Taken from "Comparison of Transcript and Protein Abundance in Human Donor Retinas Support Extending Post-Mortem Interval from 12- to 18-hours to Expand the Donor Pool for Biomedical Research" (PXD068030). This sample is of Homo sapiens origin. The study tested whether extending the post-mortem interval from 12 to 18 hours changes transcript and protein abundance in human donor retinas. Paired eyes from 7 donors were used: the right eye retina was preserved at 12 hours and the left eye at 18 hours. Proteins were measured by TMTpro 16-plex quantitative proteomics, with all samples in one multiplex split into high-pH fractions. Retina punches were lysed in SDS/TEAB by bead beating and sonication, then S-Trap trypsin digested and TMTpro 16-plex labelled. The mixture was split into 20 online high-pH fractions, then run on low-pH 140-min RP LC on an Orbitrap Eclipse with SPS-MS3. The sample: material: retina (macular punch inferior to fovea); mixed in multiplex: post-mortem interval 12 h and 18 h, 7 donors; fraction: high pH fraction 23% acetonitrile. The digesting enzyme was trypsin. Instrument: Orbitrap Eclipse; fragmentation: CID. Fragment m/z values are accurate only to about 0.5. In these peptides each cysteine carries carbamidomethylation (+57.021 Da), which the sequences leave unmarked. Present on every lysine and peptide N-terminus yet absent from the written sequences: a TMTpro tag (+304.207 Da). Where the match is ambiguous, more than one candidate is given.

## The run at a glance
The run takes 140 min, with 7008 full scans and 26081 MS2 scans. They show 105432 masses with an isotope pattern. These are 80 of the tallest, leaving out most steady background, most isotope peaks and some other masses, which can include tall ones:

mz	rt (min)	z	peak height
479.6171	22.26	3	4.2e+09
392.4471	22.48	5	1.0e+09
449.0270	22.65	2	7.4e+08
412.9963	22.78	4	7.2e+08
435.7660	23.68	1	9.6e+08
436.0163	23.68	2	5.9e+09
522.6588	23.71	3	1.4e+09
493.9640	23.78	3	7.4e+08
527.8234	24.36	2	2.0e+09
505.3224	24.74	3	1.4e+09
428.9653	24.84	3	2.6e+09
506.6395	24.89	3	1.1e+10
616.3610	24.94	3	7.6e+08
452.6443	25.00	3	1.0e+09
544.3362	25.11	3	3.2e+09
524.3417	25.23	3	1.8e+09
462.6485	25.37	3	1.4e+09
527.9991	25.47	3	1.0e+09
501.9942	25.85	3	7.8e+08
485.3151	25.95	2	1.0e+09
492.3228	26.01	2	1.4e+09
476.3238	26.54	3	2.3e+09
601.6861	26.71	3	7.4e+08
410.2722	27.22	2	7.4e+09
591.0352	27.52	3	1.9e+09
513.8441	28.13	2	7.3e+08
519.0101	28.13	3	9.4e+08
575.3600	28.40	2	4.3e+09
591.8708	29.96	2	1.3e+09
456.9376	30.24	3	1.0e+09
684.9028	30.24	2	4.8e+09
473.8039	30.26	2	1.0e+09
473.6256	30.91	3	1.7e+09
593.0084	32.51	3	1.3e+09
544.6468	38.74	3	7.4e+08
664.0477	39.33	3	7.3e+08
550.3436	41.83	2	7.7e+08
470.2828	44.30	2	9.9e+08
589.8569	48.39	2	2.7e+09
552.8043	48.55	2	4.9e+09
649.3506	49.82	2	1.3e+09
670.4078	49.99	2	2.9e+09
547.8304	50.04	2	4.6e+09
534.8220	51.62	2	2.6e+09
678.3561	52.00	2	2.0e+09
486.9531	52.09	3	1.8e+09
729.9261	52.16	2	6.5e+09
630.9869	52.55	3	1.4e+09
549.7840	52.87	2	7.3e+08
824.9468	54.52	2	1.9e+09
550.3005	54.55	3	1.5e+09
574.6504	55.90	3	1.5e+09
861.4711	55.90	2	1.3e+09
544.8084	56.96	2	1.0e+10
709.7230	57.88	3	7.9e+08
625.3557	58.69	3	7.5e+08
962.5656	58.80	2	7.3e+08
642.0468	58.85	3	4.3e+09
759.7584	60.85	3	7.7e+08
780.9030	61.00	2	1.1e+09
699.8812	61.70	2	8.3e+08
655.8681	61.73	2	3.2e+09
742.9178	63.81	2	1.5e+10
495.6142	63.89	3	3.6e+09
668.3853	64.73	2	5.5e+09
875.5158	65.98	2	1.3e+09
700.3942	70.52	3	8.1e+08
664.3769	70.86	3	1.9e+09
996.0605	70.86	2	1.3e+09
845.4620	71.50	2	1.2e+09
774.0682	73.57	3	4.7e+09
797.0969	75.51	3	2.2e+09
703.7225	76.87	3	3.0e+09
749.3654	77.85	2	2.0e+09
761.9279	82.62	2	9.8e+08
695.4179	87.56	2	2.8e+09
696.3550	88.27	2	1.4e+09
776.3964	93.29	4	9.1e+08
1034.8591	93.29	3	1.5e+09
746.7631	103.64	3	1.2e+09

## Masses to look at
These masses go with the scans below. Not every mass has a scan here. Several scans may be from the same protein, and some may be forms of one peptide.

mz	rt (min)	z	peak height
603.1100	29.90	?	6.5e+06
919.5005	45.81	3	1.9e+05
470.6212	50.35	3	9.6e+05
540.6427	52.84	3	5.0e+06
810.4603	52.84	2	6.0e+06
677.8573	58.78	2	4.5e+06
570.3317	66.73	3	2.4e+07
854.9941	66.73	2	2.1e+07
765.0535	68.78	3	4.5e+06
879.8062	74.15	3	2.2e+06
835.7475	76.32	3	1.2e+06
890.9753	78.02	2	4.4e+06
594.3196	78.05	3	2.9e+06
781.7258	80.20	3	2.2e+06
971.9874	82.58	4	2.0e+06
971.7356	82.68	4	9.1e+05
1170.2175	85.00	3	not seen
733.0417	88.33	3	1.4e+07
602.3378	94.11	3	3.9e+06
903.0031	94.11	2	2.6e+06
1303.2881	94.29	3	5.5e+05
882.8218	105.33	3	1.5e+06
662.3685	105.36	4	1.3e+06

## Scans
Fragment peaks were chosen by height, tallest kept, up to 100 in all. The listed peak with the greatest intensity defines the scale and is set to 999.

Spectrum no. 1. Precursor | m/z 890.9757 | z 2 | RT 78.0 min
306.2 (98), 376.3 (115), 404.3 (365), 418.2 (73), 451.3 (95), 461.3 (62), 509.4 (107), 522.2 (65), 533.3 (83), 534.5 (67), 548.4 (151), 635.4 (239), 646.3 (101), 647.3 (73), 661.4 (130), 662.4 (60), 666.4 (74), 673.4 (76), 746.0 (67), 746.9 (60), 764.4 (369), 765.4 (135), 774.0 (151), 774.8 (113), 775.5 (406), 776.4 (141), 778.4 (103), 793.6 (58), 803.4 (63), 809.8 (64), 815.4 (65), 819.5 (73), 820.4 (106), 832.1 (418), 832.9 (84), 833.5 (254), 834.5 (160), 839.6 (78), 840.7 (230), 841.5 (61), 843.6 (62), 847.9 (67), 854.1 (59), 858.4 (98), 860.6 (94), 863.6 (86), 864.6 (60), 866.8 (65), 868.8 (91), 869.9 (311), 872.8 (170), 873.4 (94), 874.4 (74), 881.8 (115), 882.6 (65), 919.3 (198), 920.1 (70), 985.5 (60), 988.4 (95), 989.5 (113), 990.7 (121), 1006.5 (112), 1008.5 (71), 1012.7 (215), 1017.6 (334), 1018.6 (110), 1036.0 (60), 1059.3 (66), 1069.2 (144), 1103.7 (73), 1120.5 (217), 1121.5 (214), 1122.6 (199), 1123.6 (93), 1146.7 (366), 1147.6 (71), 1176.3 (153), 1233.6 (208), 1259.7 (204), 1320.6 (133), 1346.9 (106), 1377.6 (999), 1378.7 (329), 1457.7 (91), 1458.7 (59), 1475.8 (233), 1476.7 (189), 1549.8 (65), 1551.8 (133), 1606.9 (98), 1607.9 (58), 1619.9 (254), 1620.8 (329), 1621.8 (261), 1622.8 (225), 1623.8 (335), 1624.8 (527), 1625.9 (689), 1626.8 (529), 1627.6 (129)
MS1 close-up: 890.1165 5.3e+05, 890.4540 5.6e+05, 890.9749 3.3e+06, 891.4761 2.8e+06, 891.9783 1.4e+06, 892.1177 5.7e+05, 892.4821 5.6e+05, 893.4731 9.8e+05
Likeliest peptide: VGSLNLEELSEMR (99%)
Protein: Protein OS-9 (OS9, Q13438)
Fragment matches: y12 (1377.6), b5 (775.5), y6 (764.4), b8 (1146.7), b1 (404.3), b7 (1017.6), y12 13C (1378.7), y5 (635.4), b11 (1475.8), y9 (1120.5), y10 (1233.6), b9 (1259.7), b11 13C (1476.7), b3 (548.4), b5 13C (776.4), y6 13C (765.4), y11 (1320.6), b4 (661.4), prec-H2O^2 (881.8), a1 (376.3), y8-NH3 (989.5), y8 (1006.5), b7 13C (1018.6), b10 (1346.9), y2 (306.2), b12 (1606.9), y3-NH3 (418.2), b8 13C (1147.6), y4 (522.2), b2 (461.3), b4 13C (662.4), b12 13C (1607.9)

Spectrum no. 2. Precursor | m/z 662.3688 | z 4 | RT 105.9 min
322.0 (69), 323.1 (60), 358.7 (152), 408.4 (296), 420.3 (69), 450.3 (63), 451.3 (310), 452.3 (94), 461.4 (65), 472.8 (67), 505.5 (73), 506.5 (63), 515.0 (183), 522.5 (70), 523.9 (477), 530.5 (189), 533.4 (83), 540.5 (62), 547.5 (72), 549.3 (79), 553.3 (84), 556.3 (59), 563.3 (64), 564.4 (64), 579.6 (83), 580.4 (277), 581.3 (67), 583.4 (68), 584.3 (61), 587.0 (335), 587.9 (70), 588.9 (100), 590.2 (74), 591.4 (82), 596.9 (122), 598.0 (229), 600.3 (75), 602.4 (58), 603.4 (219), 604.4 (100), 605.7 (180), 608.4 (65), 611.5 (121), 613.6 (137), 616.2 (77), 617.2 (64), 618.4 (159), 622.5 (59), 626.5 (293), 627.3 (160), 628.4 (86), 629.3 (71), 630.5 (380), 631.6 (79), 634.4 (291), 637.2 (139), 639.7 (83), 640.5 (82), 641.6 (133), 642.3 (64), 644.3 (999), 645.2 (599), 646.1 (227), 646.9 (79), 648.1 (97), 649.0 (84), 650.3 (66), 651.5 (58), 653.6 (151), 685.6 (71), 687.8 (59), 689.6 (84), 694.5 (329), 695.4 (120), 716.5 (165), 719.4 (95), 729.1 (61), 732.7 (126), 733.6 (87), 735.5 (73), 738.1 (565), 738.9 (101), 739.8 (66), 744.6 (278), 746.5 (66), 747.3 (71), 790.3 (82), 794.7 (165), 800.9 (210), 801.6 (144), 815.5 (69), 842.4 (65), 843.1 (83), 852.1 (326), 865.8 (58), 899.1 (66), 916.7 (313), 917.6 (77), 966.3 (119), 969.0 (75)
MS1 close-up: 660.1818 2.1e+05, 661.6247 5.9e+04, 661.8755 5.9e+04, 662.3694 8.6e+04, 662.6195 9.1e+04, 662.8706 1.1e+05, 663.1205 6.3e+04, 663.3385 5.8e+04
Likeliest peptide: AQVLVEDISDILEEHAEK (99%)
Protein: Rho guanine nucleotide exchange factor 16 (ARHGEF16, Q5VV41)
Fragment matches: y14^3 (644.3), y10^2 (738.1), y6^2 (523.9), b9^2 (630.5), b8^2 (587.0), y9^2 (694.5), y12^2 (852.1), y13^2 (916.7), y1 (451.3), y3-NH3 (634.4), b11^2 (744.6), y2 (580.4), b3 (603.4), b12^2 (800.9), b4 (716.5), y11^2 (794.7), y14^2 (966.3), b3 13C (604.4), y1 13C (452.3), b5 (815.5), y2 13C (581.3), y3 (651.5)

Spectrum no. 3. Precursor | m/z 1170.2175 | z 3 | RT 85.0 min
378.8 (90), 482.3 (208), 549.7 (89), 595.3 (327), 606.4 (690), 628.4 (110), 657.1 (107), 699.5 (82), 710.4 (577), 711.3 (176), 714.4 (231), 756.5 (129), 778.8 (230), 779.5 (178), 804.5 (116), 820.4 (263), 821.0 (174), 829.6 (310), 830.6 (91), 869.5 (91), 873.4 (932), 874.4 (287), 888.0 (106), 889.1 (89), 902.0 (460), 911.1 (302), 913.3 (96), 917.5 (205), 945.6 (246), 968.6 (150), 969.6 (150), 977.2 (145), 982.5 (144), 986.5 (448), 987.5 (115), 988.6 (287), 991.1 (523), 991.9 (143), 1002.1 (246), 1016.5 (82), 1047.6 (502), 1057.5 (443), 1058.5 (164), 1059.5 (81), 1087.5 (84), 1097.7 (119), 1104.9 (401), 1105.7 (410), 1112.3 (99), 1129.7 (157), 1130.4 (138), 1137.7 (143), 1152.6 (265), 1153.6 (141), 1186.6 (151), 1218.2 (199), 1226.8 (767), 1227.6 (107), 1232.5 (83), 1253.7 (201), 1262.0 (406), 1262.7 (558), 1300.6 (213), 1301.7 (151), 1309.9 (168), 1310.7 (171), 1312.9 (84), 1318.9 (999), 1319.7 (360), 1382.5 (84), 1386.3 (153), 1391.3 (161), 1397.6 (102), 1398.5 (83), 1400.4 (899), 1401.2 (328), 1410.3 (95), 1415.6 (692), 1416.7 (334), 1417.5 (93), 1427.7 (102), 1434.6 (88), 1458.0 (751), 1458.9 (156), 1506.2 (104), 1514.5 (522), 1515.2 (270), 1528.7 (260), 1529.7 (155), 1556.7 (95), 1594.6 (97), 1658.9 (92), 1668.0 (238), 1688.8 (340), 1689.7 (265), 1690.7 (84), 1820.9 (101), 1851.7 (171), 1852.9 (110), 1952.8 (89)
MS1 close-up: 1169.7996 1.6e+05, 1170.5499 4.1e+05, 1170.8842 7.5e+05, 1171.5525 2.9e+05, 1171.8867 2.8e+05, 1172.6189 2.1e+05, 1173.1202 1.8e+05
Likeliest peptide: SVHQLVENTDETYCIDNEALYDICFR (99%)
Protein: Tubulin beta-4B chain (TUBB4B, P68371) (or a close relative)
Fragment matches: b20^2 (1318.9), y6 (873.4), b21^2 (1400.4), b18^2 (1226.8), b22^2 (1458.0), y11 (1415.6), b8^2 (606.4), y5 (710.4), b14^2 (991.1), b23^2 (1514.5), b15^2 (1047.6), b13-H2O^2 (902.0), y7 (986.5), y8 (1057.5), b19^2 (1262.0), b16^2 (1104.9), y13 (1688.8), y11 13C (1416.7), y4 (595.3), b12^2 (829.6), b13^2 (911.1), y6 13C (874.4), y13 13C (1689.7), y12 (1528.7), b25^2 (1668.0), b10^2 (714.4), y10 (1300.6), y3 (482.3), y14-H2O^2 (917.5), y5 13C (711.3), y14 (1851.7), b20-H2O^2 (1309.9), y8 13C (1058.5), b21-H2O^2 (1391.3), y12 13C (1529.7), y9 (1186.6), y10 13C (1301.7), b6 (968.6), y15^2 (977.2), b4 (756.5), b7 (1097.7), y7 13C (987.5), y14 13C (1852.9), b3 (628.4), b9^2 (657.1), b10 (1427.7), b13 (1820.9), b24^2 (1594.6), b11 (1556.7), b25-H2O^2 (1658.9), b5 (869.5), b4^2 (378.8), y15 (1952.8)

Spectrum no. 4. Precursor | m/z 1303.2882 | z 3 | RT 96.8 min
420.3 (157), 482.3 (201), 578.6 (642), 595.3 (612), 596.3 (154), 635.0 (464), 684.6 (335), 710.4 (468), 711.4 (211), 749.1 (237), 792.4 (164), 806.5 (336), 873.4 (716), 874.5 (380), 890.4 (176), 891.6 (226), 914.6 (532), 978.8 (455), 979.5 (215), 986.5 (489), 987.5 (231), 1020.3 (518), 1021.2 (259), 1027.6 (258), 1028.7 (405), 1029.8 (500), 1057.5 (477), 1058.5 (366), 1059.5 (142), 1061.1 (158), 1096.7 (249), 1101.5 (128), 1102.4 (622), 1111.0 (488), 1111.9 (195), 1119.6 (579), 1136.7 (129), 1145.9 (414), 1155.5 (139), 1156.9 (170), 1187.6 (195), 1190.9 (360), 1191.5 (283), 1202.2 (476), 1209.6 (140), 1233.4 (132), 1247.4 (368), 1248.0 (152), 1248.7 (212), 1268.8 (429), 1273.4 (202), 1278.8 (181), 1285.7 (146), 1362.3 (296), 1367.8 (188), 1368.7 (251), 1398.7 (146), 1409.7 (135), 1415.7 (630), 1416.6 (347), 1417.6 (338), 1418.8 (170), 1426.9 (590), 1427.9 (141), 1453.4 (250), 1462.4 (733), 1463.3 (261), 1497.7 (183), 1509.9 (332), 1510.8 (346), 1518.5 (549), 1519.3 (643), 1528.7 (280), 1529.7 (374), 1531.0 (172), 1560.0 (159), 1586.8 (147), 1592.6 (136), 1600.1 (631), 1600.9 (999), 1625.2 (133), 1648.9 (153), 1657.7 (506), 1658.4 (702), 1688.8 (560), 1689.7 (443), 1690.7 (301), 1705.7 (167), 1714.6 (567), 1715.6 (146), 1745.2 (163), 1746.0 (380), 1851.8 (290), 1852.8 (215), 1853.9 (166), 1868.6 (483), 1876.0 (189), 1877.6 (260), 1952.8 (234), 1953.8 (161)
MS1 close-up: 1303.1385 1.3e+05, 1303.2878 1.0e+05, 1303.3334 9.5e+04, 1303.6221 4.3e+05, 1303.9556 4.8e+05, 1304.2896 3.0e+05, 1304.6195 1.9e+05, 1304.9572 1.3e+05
Relative to scan 3, this peptide measures about 399.21 Da heavier. The peaks in common include scan 3's y6, y7, y8, y11, y12, y13, y14 and y15. Shifted by that mass, divided by the ion's charge: that scan's b3 to 1027.6 (b7 here), b4 to 1155.5 (b8 here), b4^2 to 578.6 (b8^2 here), b5 to 1268.8 (b9 here), b6 to 1367.8 (b10 here).
Likeliest peptide: NATLSVHQLVENTDETYCIDNEALYDICFR (99%)
Protein: Tubulin beta-4B chain (TUBB4B, P68371) (or a close relative)
Fragment matches: y6 (873.4), b8^2 (578.6), b25^2 (1600.1), y11 (1415.7), y4 (595.3), y13 (1688.8), b24^2 (1518.5), b26^2 (1657.7), y7 (986.5), b17^2 (1111.0), y8 (1057.5), y5 (710.4), b9^2 (635.0), b15^2 (978.8), y13 13C (1689.7), b9 (1268.8), y6 13C (874.5), b19^2 (1247.4), y8 13C (1058.5), b18^2 (1190.9), y11 13C (1416.6), b10^2 (684.6), y24^2 (1509.9), y14 (1851.8), y12 (1528.7), b7 (1027.6), b11^2 (749.1), y15 (1952.8), y7 13C (987.5), y14 13C (1852.8), y5 13C (711.4), y3 (482.3), b10 (1367.8), y29^2 (1745.2), y15 13C (1953.8), y4 13C (596.3), y11-NH3 (1398.7), b8 (1155.5)

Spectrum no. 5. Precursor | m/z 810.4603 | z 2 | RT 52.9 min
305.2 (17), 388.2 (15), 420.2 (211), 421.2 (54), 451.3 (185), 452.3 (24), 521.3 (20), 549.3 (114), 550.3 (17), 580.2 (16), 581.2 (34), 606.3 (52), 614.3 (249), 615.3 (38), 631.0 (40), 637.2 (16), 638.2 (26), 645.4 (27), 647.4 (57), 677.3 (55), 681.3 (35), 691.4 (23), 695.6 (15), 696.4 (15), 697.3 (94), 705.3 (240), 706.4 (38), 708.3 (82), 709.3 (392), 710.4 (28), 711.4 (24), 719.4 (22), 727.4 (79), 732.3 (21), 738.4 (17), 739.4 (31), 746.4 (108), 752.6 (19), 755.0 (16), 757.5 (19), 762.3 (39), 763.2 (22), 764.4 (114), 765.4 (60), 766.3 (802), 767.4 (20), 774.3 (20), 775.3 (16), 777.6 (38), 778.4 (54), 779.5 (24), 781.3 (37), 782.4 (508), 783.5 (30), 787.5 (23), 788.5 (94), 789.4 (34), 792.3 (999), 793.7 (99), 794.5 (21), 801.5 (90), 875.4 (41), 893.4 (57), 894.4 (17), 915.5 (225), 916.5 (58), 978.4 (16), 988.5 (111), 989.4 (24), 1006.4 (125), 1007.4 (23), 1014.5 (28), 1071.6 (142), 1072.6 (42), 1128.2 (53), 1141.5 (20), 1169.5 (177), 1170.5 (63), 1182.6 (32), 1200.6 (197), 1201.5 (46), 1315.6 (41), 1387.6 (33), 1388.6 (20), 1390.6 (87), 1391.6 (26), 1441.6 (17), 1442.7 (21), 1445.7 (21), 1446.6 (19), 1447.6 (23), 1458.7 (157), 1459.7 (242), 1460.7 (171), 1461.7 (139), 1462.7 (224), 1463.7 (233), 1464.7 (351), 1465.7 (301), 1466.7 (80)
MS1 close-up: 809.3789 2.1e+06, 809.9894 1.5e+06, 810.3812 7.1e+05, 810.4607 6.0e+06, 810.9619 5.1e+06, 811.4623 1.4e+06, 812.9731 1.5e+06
Likeliest peptide: DEGVTSLYK (99%)
Protein: Mitochondrial carnitine/acylcarnitine carrier protein (SLC25A20, O43772)
Fragment matches: y3-H2O (709.3), y2 (614.3), b4 (705.3), y5 (915.5), b1 (420.2), y8 (1200.6), y1 (451.3), b8 (1169.5), y7 (1071.6), b7 (1006.4), b2 (549.3), b7-H2O (988.5), b5-H2O (788.5), prec-H2O^2 (801.5), y3 (727.4), b8 13C (1170.5), y5 13C (916.5), b6 (893.4), a4 (677.3), a5 (778.4), b1 13C (421.2), b3 (606.3), y8 13C (1201.5), y7 13C (1072.6), b6-H2O (875.4), b4 13C (706.4), y2 13C (615.3), b5-H2O 13C (789.4), y8-H2O (1182.6), y6 (1014.5), b7-H2O 13C (989.4), y1 13C (452.3), b7 13C (1007.4), a2 (521.3), b6 13C (894.4), b2 13C (550.3)

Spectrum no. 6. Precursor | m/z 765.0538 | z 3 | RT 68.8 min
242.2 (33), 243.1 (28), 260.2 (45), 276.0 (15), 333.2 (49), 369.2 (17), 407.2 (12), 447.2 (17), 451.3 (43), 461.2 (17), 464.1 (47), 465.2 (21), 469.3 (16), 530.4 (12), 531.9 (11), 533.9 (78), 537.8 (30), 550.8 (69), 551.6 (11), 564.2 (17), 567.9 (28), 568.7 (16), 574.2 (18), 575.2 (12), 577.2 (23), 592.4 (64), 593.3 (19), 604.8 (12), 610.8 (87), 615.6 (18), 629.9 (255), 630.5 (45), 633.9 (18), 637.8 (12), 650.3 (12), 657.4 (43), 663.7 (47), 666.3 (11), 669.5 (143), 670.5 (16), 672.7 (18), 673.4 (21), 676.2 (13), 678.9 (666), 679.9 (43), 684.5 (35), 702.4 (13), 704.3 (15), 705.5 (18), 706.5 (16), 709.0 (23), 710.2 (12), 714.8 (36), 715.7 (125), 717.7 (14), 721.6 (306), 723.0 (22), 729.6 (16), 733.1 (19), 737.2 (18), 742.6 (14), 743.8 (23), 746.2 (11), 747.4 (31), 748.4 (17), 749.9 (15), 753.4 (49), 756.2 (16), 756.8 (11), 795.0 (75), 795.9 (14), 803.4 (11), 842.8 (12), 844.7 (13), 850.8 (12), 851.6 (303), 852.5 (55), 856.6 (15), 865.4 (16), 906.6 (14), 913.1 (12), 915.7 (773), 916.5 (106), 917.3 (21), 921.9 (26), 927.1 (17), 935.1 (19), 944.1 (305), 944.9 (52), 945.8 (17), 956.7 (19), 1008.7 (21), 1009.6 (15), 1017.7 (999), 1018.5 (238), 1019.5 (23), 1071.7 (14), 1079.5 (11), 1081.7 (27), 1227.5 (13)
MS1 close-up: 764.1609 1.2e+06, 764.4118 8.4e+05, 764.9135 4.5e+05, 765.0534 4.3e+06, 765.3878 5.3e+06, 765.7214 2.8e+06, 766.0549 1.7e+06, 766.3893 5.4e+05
Likeliest peptide: KEAESCDCLQGFQL (99%)
Protein: Tubulin beta-4B chain (TUBB4B, P68371) (or a close relative)
Fragment matches: b12^2 (1017.7), b10^2 (915.7), b11^2 (944.1), b9^2 (851.6), b4^2 (533.9), b8^2 (795.0), y5 (592.4), y4 (464.1), y2 (260.2), b6^2 (657.4), b7^2 (714.8), y2-H2O (242.2), b13^2 (1081.7), y5 13C (593.3)

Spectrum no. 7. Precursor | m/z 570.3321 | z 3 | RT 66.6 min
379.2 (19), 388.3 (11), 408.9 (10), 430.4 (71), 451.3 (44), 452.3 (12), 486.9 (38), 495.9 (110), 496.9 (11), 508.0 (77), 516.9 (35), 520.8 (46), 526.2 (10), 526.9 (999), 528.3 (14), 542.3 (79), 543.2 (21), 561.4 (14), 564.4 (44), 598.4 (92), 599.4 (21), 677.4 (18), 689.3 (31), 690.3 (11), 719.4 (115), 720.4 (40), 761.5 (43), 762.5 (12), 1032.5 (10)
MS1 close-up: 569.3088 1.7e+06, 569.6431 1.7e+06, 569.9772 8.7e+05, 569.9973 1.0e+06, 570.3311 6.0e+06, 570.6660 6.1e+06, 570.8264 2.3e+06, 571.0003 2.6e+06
Likeliest peptide: GEPMPSELKL (90%)
Protein: Glyoxylate reductase/hydroxypyruvate reductase (GRHPR, Q9UBQ7)
Fragment matches: b9^3 (526.9), b4 (719.4), y6^2 (495.9), b7-H2O^2 (508.0), b4 13C (720.4), y6-H2O^2 (486.9), b7^2 (516.9), b7 (1032.5)

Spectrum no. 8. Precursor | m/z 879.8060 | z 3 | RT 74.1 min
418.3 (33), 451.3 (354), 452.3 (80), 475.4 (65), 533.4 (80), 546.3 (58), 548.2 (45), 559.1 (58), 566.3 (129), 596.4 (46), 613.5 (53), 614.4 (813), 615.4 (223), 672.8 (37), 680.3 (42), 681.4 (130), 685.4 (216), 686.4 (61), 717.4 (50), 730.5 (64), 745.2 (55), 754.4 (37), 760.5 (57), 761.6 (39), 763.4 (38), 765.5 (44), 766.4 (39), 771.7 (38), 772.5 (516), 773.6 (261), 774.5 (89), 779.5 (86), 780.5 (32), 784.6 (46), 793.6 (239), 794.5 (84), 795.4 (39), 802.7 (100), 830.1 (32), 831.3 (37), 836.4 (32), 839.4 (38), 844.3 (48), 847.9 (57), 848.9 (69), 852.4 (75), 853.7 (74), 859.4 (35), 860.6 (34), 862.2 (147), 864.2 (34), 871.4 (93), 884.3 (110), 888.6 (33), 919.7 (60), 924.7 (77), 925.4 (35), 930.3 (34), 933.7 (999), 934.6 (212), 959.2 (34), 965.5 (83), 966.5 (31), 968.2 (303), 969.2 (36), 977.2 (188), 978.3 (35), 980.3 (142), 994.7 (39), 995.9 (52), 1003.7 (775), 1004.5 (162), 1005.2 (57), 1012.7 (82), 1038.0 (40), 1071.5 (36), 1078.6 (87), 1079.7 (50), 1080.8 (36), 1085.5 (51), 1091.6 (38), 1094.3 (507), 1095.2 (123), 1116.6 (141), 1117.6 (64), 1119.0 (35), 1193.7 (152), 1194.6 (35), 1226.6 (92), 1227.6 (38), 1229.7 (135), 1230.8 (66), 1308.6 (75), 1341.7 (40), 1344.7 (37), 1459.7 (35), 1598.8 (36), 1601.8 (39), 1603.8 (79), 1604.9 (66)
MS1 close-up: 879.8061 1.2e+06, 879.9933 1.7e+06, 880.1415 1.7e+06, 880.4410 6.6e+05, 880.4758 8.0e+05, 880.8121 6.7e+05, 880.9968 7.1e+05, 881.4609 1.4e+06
Likeliest peptide: GIAGR[Deamidated]QDILDDSGYVSAYK (90%)
Protein: Tubulin polymerization-promoting protein family member 3 (TPPP3, Q9BW30)
Fragment matches: b15^2 (933.7), y2 (614.4), b7 or b17-H2O^2 (1003.7), y4 (772.5), b18^2 (1094.3), y1 (451.3), b16-H2O^2 (968.2), y4 13C (773.6), b13-H2O^2 (793.6), y3 (685.4), b16^2 (977.2), b8 (1116.6), b9 (1229.7), b14^2 (884.3), b13^2 (802.7), y5 (871.4), b17^2 (1012.7), y1 13C (452.3), b13 (1603.8), b9 13C (1230.8), b13 13C (1604.9), b2 (475.4), b8 13C (1117.6), b11^2 (730.5), y3 13C (686.4), b5 (760.5), y2-H2O (596.4), y7 (1091.6), b10 (1344.7), y4-H2O (754.4), b6 (888.6)

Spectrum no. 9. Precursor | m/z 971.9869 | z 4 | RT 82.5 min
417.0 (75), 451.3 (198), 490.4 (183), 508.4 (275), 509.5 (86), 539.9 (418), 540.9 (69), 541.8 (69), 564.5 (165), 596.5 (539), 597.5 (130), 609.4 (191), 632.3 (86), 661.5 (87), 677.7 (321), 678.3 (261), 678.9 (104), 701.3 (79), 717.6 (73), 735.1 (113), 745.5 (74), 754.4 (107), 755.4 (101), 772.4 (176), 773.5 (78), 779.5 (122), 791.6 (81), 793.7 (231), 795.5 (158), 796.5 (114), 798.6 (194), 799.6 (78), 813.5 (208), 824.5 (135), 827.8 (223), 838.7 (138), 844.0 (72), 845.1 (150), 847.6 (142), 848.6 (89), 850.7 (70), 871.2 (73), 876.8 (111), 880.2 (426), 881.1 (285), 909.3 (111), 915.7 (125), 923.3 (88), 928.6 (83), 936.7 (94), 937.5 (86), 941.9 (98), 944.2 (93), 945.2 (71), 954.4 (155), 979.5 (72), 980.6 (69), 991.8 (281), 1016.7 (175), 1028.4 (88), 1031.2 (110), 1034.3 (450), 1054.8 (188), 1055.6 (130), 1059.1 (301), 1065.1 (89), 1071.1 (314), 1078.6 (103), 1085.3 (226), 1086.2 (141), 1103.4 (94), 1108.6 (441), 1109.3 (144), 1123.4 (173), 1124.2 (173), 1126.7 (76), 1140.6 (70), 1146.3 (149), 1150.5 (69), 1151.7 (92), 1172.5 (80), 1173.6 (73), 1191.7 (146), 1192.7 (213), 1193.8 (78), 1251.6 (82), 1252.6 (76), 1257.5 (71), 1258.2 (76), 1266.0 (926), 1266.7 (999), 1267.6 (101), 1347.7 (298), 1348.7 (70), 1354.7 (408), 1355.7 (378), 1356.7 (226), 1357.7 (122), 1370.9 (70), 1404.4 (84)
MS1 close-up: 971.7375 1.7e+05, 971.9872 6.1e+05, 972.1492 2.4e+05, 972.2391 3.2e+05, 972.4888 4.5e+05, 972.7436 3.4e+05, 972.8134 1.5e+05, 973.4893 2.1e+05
Likeliest peptide: VNCTAEVLYPSTGQETAPEVNFTFEGETGK with an M+1 precursor (98%)
Protein: Latexin (LXN, Q9BS40)
Fragment matches: y21^2 (1266.0), b8^2 (596.5), y13^2 (880.2), b7^2 (539.9), b9 (1354.7), b9 13C (1355.7), y2 (508.4), b3 (678.3), y1 (451.3), y3 (609.4), a2 or y2-H2O (490.4), y18^2 (1123.4), y5 (795.5), b8 (1191.7), b7 (1078.6), y2 13C (509.5), y8 (1172.5), b6 (979.5)

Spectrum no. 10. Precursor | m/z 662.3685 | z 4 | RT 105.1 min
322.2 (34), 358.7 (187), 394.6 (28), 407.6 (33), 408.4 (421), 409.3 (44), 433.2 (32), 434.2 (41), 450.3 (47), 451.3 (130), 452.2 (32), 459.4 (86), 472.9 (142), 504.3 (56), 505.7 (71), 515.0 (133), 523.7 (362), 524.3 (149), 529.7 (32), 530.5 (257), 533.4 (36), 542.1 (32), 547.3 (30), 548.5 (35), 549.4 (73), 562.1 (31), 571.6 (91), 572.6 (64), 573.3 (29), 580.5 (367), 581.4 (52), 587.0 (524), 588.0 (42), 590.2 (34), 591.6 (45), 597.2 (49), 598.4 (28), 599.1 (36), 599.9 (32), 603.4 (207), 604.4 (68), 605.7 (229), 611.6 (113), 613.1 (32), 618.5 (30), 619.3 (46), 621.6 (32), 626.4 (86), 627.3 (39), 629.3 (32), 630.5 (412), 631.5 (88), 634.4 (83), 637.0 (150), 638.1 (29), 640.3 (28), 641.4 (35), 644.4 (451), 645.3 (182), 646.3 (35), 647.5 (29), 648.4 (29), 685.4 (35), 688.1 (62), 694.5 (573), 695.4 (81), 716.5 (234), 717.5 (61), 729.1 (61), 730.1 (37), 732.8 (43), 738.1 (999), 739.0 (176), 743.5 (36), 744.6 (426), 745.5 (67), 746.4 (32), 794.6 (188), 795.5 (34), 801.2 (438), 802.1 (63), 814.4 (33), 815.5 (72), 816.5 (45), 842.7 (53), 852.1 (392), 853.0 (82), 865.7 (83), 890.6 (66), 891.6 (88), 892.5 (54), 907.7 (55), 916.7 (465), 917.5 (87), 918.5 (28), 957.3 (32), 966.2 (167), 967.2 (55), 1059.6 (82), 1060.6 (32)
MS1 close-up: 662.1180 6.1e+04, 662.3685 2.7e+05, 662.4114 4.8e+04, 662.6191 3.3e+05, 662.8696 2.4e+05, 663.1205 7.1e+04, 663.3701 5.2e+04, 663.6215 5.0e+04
The same precursor as scan 2. The peaks in common include scan 2's y6^2, y9^2, y10^2, y11^2, y12^2, y13^2, y14^2 and y14^3.
Likeliest peptide: AQVLVEDISDILEEHAEK (99%)
Protein: Rho guanine nucleotide exchange factor 16 (ARHGEF16, Q5VV41)
Fragment matches: y10^2 (738.1), y9^2 (694.5), y13^2 (916.7), y14^3 (644.4), b12^2 (801.2), b11^2 (744.6), b9^2 (630.5), y12^2 (852.1), y2 (580.5), y6^2 (523.7), b4 (716.5), b3 (603.4), y11^2 (794.6), y14^2 (966.2), y8^2 (637.0), y1 (451.3), y13^3 (611.6), y5^2 (459.4), y3-NH3 (634.4), b13^2 (865.7), b7 (1059.6), b5 (815.5), b3 13C (604.4), b4 13C (717.5), b2 (504.3), y2 13C (581.4), b5 13C (816.5), b7 13C (1060.6), y1 13C (452.2)

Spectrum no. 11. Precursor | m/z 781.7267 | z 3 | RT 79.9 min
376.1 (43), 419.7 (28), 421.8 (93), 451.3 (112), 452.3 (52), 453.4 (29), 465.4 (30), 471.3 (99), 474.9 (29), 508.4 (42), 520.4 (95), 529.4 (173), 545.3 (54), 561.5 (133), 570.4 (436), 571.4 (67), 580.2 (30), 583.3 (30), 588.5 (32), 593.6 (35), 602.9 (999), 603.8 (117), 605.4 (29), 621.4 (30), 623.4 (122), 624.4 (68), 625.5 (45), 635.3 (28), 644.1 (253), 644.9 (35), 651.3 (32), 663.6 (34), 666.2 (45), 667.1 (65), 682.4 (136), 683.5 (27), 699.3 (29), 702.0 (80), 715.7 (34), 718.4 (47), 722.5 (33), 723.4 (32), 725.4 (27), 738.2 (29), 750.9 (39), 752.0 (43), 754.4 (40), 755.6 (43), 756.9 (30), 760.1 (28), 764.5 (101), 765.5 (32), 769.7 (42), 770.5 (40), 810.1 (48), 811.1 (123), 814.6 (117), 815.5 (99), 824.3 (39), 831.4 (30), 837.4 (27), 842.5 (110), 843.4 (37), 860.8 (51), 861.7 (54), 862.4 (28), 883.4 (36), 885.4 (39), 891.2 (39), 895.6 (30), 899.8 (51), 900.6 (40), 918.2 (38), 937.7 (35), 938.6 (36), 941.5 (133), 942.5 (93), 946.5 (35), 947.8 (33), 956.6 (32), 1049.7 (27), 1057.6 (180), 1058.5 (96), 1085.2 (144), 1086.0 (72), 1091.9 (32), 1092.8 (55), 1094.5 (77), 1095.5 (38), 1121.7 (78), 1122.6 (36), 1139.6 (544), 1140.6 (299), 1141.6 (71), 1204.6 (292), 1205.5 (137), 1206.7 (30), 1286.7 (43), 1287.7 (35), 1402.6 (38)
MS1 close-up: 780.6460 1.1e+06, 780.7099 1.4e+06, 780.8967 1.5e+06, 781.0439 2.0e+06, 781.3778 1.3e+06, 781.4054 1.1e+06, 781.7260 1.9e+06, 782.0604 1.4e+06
Likeliest peptide: DYVCSQFPTPEAVLEGAR (99%)
Protein: Transcription elongation factor SPT6 (SUPT6H, Q7KZ85)
Fragment matches: b7^2 (602.9), y11 (1139.6), y11^2 (570.4), y11 13C (1140.6), b7 (1204.6), y12^2 (644.1), b6 (1057.6), b6^2 (529.4), b17^2 (1085.2), b7 13C (1205.5), b3 (682.4), y9 (941.5), y11-H2O^2 (561.5), b4 (842.5), y9^2 (471.3), b6 13C (1058.5), b4^2 (421.8), y9 13C (942.5), y5 (545.3), y12 (1286.7), b9 (1402.6), b4 13C (843.4), y12 13C (1287.7), b2 (583.3), y15^2 (831.4), b3 13C (683.5)

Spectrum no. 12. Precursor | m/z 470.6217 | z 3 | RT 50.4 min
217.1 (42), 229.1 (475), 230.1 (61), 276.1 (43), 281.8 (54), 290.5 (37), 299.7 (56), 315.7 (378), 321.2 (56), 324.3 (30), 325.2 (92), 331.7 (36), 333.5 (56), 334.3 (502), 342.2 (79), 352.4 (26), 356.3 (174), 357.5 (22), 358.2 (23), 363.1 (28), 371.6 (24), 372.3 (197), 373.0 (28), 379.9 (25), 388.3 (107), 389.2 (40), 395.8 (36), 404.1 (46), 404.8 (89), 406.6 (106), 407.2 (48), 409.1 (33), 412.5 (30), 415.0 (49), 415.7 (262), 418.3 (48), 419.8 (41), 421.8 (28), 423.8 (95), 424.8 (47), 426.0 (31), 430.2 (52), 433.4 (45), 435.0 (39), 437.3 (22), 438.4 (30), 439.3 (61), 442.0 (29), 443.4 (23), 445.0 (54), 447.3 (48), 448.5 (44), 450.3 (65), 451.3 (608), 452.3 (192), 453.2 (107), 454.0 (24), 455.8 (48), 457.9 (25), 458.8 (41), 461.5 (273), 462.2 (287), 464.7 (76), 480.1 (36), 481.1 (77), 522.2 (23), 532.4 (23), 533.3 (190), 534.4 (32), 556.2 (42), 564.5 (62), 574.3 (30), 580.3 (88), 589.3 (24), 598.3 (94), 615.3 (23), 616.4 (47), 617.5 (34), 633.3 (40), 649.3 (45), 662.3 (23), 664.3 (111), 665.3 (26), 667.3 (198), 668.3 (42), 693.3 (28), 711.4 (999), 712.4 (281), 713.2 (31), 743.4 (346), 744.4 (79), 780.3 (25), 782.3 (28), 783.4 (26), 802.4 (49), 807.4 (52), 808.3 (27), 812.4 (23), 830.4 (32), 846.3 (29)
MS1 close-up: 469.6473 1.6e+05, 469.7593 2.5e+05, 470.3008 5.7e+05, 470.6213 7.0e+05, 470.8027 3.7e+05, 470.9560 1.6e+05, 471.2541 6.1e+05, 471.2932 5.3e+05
Likeliest peptide: DLPISEK (99%)
Protein: Clusterin-like protein 1 (CLUL1, Q15846)
Fragment matches: y1 (451.3), y3^2 (334.3), b3^2 (315.7), b4 (743.4), b5^2 (415.7), y3 (667.3), b4^2 (372.3), y1 13C (452.3), b2 (533.3), b5-H2O^2 (406.6), y2 (580.3), b4 13C (744.4), y3 13C (668.3), b2 13C (534.4), b5 (830.4), y4 (780.3)

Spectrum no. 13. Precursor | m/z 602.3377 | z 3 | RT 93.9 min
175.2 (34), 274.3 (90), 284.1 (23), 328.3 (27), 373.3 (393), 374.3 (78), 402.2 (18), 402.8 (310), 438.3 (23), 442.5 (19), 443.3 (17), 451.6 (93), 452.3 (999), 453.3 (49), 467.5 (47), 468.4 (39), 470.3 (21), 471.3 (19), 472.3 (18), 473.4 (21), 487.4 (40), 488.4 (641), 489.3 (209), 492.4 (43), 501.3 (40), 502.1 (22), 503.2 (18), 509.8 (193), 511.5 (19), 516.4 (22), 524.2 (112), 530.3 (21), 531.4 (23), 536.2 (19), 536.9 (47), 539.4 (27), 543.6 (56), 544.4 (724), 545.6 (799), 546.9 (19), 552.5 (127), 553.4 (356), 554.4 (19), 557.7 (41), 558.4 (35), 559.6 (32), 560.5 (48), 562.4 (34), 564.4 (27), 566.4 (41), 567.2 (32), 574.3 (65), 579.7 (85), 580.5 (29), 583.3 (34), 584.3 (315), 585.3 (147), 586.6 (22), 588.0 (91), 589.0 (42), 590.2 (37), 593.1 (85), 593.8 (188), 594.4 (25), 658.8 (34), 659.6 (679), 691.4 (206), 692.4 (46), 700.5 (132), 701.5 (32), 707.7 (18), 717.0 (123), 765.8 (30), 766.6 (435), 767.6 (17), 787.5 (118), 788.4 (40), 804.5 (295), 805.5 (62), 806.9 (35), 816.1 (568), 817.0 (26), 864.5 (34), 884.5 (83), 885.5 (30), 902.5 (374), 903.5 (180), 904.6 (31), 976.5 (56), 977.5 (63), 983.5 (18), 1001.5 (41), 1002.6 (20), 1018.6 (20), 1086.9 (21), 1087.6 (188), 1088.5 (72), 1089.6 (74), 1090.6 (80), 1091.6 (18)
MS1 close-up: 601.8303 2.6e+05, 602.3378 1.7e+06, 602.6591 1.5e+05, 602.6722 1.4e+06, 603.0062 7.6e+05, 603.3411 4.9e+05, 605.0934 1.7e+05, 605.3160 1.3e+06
Likeliest peptide: EGAELVDSVLDVVR (99%)
Protein: Tubulin beta-4B chain (TUBB4B, P68371) (or a close relative)
Fragment matches: b8-H2O^2 or b3-H2O (544.4), b10^2 (659.6), y4 (488.4), b13^2 (816.1), b12^2 (766.6), y3 (373.3), y8 (902.5), b8^2 (553.4), y5-NH3 (584.3), b5^2 (402.8), b5 (804.5), y4 13C (489.3), b4 (691.4), b7^2 (509.8), b8-H2O (1087.6), b9-H2O^2 (593.8), y5-NH3 13C (585.3), y6 (700.5), b11^2 (717.0), y7 (787.5), y8^2 (451.6), y2 (274.3), y8-H2O (884.5), y3 13C (374.3), b8-H2O 13C (1088.5), b5 13C (805.5), b4 13C (692.4), y9 (1001.5), y7 13C (788.4), y1 (175.2), y5-H2O (583.3), b3 (562.4), y6 13C (701.5), y4-H2O (470.3), b7 (1018.6), y9 13C (1002.6)

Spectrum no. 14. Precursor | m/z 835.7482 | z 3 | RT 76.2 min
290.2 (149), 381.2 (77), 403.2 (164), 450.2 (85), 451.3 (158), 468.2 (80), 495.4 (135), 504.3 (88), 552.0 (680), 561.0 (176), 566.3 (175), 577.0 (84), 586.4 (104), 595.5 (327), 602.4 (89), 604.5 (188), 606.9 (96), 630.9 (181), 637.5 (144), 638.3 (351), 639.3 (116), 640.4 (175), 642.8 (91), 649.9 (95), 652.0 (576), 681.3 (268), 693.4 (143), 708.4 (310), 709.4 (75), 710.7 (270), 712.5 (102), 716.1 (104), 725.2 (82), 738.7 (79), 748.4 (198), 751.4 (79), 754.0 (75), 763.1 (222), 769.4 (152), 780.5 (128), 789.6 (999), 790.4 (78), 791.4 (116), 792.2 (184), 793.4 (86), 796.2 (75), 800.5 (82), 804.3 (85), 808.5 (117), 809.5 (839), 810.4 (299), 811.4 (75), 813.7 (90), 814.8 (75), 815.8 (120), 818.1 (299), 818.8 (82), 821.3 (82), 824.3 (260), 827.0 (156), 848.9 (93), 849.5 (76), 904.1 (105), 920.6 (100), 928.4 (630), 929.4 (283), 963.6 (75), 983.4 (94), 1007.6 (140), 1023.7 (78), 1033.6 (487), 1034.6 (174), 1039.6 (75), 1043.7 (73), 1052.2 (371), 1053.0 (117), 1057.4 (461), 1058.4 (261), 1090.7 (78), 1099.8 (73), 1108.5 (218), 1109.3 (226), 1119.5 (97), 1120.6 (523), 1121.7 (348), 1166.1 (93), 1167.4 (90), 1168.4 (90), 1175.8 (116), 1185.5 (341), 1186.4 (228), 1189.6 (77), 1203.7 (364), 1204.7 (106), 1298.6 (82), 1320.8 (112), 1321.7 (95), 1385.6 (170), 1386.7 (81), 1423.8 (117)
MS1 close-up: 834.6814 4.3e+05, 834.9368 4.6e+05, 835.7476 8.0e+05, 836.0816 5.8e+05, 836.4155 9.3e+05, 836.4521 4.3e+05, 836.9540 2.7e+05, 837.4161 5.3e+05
Likeliest peptide: NAFATPTISLQESCDYLDR (99%)
Protein: Transcription elongation factor SPT6 (SUPT6H, Q7KZ85)
Fragment matches: b12^2 (789.6), b5 (809.5), y7 (928.4), b10-H2O^2 (652.0), b8 (1120.6), y8 (1057.4), b16^2 (1052.2), b8 13C (1121.7), y9 (1185.5), b9-H2O^2 (595.5), b4 (708.4), b5 13C (810.4), y7 13C (929.4), y5 (681.3), y8 13C (1058.4), y9 13C (1186.4), b17^2 (1108.5), b9^2 (604.5), y4 (566.3), y11 (1385.6), y3 (403.2), y2 (290.2), b3 (637.5), y11^2 (693.4), b7 (1007.6), b12-H2O^2 (780.5), b5-H2O or y13-H2O^2 (791.4), b10 (1320.8), b14-H2O^2 (904.1), b10 13C (1321.7), y10^2 (649.9), y14^2 (848.9), b18^2 (1166.1), y10 (1298.6), b11^2 (725.2), y13^2 (800.5), y11 13C (1386.7), b9-H2O (1189.6), b4 13C (709.4)

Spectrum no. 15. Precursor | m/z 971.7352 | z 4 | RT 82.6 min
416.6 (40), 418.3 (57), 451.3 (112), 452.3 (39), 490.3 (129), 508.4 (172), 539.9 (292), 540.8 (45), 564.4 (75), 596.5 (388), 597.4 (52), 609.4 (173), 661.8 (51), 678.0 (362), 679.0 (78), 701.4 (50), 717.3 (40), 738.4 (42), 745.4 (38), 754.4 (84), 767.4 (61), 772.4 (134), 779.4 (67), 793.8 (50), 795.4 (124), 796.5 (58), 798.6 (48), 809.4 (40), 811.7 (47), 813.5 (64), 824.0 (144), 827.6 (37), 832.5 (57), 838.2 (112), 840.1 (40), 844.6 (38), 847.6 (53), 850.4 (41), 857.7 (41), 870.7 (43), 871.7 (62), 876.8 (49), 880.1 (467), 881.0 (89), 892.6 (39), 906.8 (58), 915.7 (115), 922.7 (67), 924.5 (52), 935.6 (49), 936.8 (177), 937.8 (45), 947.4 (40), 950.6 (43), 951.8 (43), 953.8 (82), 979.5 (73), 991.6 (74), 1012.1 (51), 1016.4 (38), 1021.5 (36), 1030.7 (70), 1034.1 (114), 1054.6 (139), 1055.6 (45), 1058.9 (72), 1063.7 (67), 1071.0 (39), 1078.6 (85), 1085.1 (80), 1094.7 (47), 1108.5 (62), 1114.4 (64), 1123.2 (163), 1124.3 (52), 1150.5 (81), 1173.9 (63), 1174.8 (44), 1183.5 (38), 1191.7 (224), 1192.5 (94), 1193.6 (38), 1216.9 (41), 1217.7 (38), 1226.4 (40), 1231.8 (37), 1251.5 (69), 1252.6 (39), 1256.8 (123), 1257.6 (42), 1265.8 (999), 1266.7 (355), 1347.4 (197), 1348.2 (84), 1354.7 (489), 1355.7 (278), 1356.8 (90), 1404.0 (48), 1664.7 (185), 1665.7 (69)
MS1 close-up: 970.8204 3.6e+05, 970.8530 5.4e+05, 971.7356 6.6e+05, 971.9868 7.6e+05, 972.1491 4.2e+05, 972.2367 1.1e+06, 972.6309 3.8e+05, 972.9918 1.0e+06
Likeliest peptide: VNCTAEVLYPSTGQETAPEVNFTFEGETGK (99%)
Protein: Latexin (LXN, Q9BS40)
Fragment matches: y21^2 (1265.8), b9 (1354.7), y13^2 (880.1), b8^2 (596.5), b9^2 (678.0), b7^2 (539.9), b9 13C (1355.7), b8 (1191.7), y22^2 (1347.4), y3 (609.4), y2 (508.4), y18^2 (1123.2), b17-H2O^2 (1054.6), a2 or y2-H2O (490.3), y5 (795.4), y21-H2O^2 (1256.8), y14^2 (915.7), y1 (451.3), b8 13C (1192.5), b7 (1078.6), b6 (979.5), y16^2 (1030.7), b4 (779.4), y5 13C (796.5), b5-H2O (832.5), y6 (924.5), y17^2 (1094.7), y4 (738.4), b5 (850.4), y1 13C (452.3)

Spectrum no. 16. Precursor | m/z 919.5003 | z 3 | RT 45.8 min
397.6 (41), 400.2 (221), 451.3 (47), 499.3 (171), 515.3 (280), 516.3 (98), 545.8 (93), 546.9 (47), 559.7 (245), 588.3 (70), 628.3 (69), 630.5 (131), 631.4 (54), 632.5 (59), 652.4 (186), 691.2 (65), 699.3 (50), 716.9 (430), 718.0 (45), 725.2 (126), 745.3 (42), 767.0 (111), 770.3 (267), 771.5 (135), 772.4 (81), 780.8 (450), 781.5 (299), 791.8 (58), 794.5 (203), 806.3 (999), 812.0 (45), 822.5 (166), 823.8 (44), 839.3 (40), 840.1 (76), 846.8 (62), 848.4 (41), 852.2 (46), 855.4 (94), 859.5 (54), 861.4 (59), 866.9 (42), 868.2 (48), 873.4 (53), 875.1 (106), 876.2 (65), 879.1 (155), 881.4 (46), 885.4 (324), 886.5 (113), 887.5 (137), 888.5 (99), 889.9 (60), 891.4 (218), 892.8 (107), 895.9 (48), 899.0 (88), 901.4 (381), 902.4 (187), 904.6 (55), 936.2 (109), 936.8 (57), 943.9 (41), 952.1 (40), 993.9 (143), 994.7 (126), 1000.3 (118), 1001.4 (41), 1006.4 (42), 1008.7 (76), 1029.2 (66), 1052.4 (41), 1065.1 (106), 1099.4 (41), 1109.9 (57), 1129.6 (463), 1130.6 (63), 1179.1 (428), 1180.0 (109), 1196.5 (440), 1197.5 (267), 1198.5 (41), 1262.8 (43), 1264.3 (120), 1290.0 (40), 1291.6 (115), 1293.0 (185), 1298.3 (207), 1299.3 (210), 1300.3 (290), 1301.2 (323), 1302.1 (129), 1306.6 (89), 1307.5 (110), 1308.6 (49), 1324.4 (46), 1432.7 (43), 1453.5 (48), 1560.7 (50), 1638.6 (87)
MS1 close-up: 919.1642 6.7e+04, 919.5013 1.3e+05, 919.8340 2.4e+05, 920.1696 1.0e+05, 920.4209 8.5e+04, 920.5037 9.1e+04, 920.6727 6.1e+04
Likeliest peptide: GKPNIGQEQPVDDAAEVPQR (99%)
Protein: Protein OS-9 (OS9, Q13438)
Fragment matches: b16^2 (1129.6), b9^2 (780.8), y11 (1196.5), b8^2 (716.9), b17^2 (1179.1), y8 (885.4), y7 (770.3), y11 13C (1197.5), b5^2 (559.7), y3 (400.2), b3 (891.4), b2 (794.5), b7^2 (652.4), y4 (499.3), b11^2 (879.1), b13^2 (993.9), y7 13C (771.5), y9 (1000.3), b19^2 (1291.6), y8 13C (886.5), y12-NH3 (1307.5), b15^2 (1065.1), y15 (1638.6), b6^2 (588.3), y5 (628.3), y6 (699.3), y12-NH3 13C (1308.6), y13 (1453.5), y12 (1324.4), b8 (1432.7), y9 13C (1001.4), y10 (1099.4)

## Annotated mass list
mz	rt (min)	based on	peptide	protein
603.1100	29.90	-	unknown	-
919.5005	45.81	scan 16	GKPNIGQEQPVDDAAEVPQR	OS9
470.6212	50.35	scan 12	DLPISEK	CLUL1
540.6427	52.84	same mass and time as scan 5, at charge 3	DEGVTSLYK	SLC25A20
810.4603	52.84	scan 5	DEGVTSLYK	SLC25A20
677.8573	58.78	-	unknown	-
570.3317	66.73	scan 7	GEPMPSELKL	GRHPR
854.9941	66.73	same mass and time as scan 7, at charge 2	GEPMPSELKL	GRHPR
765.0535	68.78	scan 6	KEAESCDCLQGFQL	TUBB4B (or a close relative)
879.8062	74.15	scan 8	GIAGR[Deamidated]QDILDDSGYVSAYK	TPPP3
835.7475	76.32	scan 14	NAFATPTISLQESCDYLDR	SUPT6H
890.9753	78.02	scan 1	VGSLNLEELSEMR	OS9
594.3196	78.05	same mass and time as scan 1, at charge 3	VGSLNLEELSEMR	OS9
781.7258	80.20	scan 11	DYVCSQFPTPEAVLEGAR	SUPT6H
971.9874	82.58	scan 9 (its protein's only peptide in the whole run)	VNCTAEVLYPSTGQETAPEVNFTFEGETGK with an M+1 precursor	LXN (rests on one peptide)
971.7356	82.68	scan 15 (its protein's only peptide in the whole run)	VNCTAEVLYPSTGQETAPEVNFTFEGETGK	LXN (rests on one peptide)
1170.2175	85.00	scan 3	SVHQLVENTDETYCIDNEALYDICFR	TUBB4B (or a close relative)
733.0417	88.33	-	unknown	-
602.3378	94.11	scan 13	EGAELVDSVLDVVR	TUBB4B (or a close relative)
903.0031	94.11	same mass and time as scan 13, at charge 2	EGAELVDSVLDVVR	TUBB4B (or a close relative)
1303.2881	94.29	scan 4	NATLSVHQLVENTDETYCIDNEALYDICFR	TUBB4B (or a close relative)
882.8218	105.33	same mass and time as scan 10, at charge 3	AQVLVEDISDILEEHAEK	ARHGEF16
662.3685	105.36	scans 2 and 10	AQVLVEDISDILEEHAEK	ARHGEF16

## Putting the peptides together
- Scans 1 and 16: 2 peptides of Protein OS-9 (OS9, Q13438). These scans cover residues 28-40 and 379-398 of its 667 residues.
- Scans 3, 4, 6 and 13: 4 peptides of Tubulin beta-4B chain (TUBB4B, P68371). These scans cover residues 108-135 and 184-213 of its 445 residues. Each could also come from a close relative.
- Scans 11 and 14: 2 peptides of Transcription elongation factor SPT6 (SUPT6H, Q7KZ85). These scans cover residues 323-341 and 572-589 of its 1726 residues.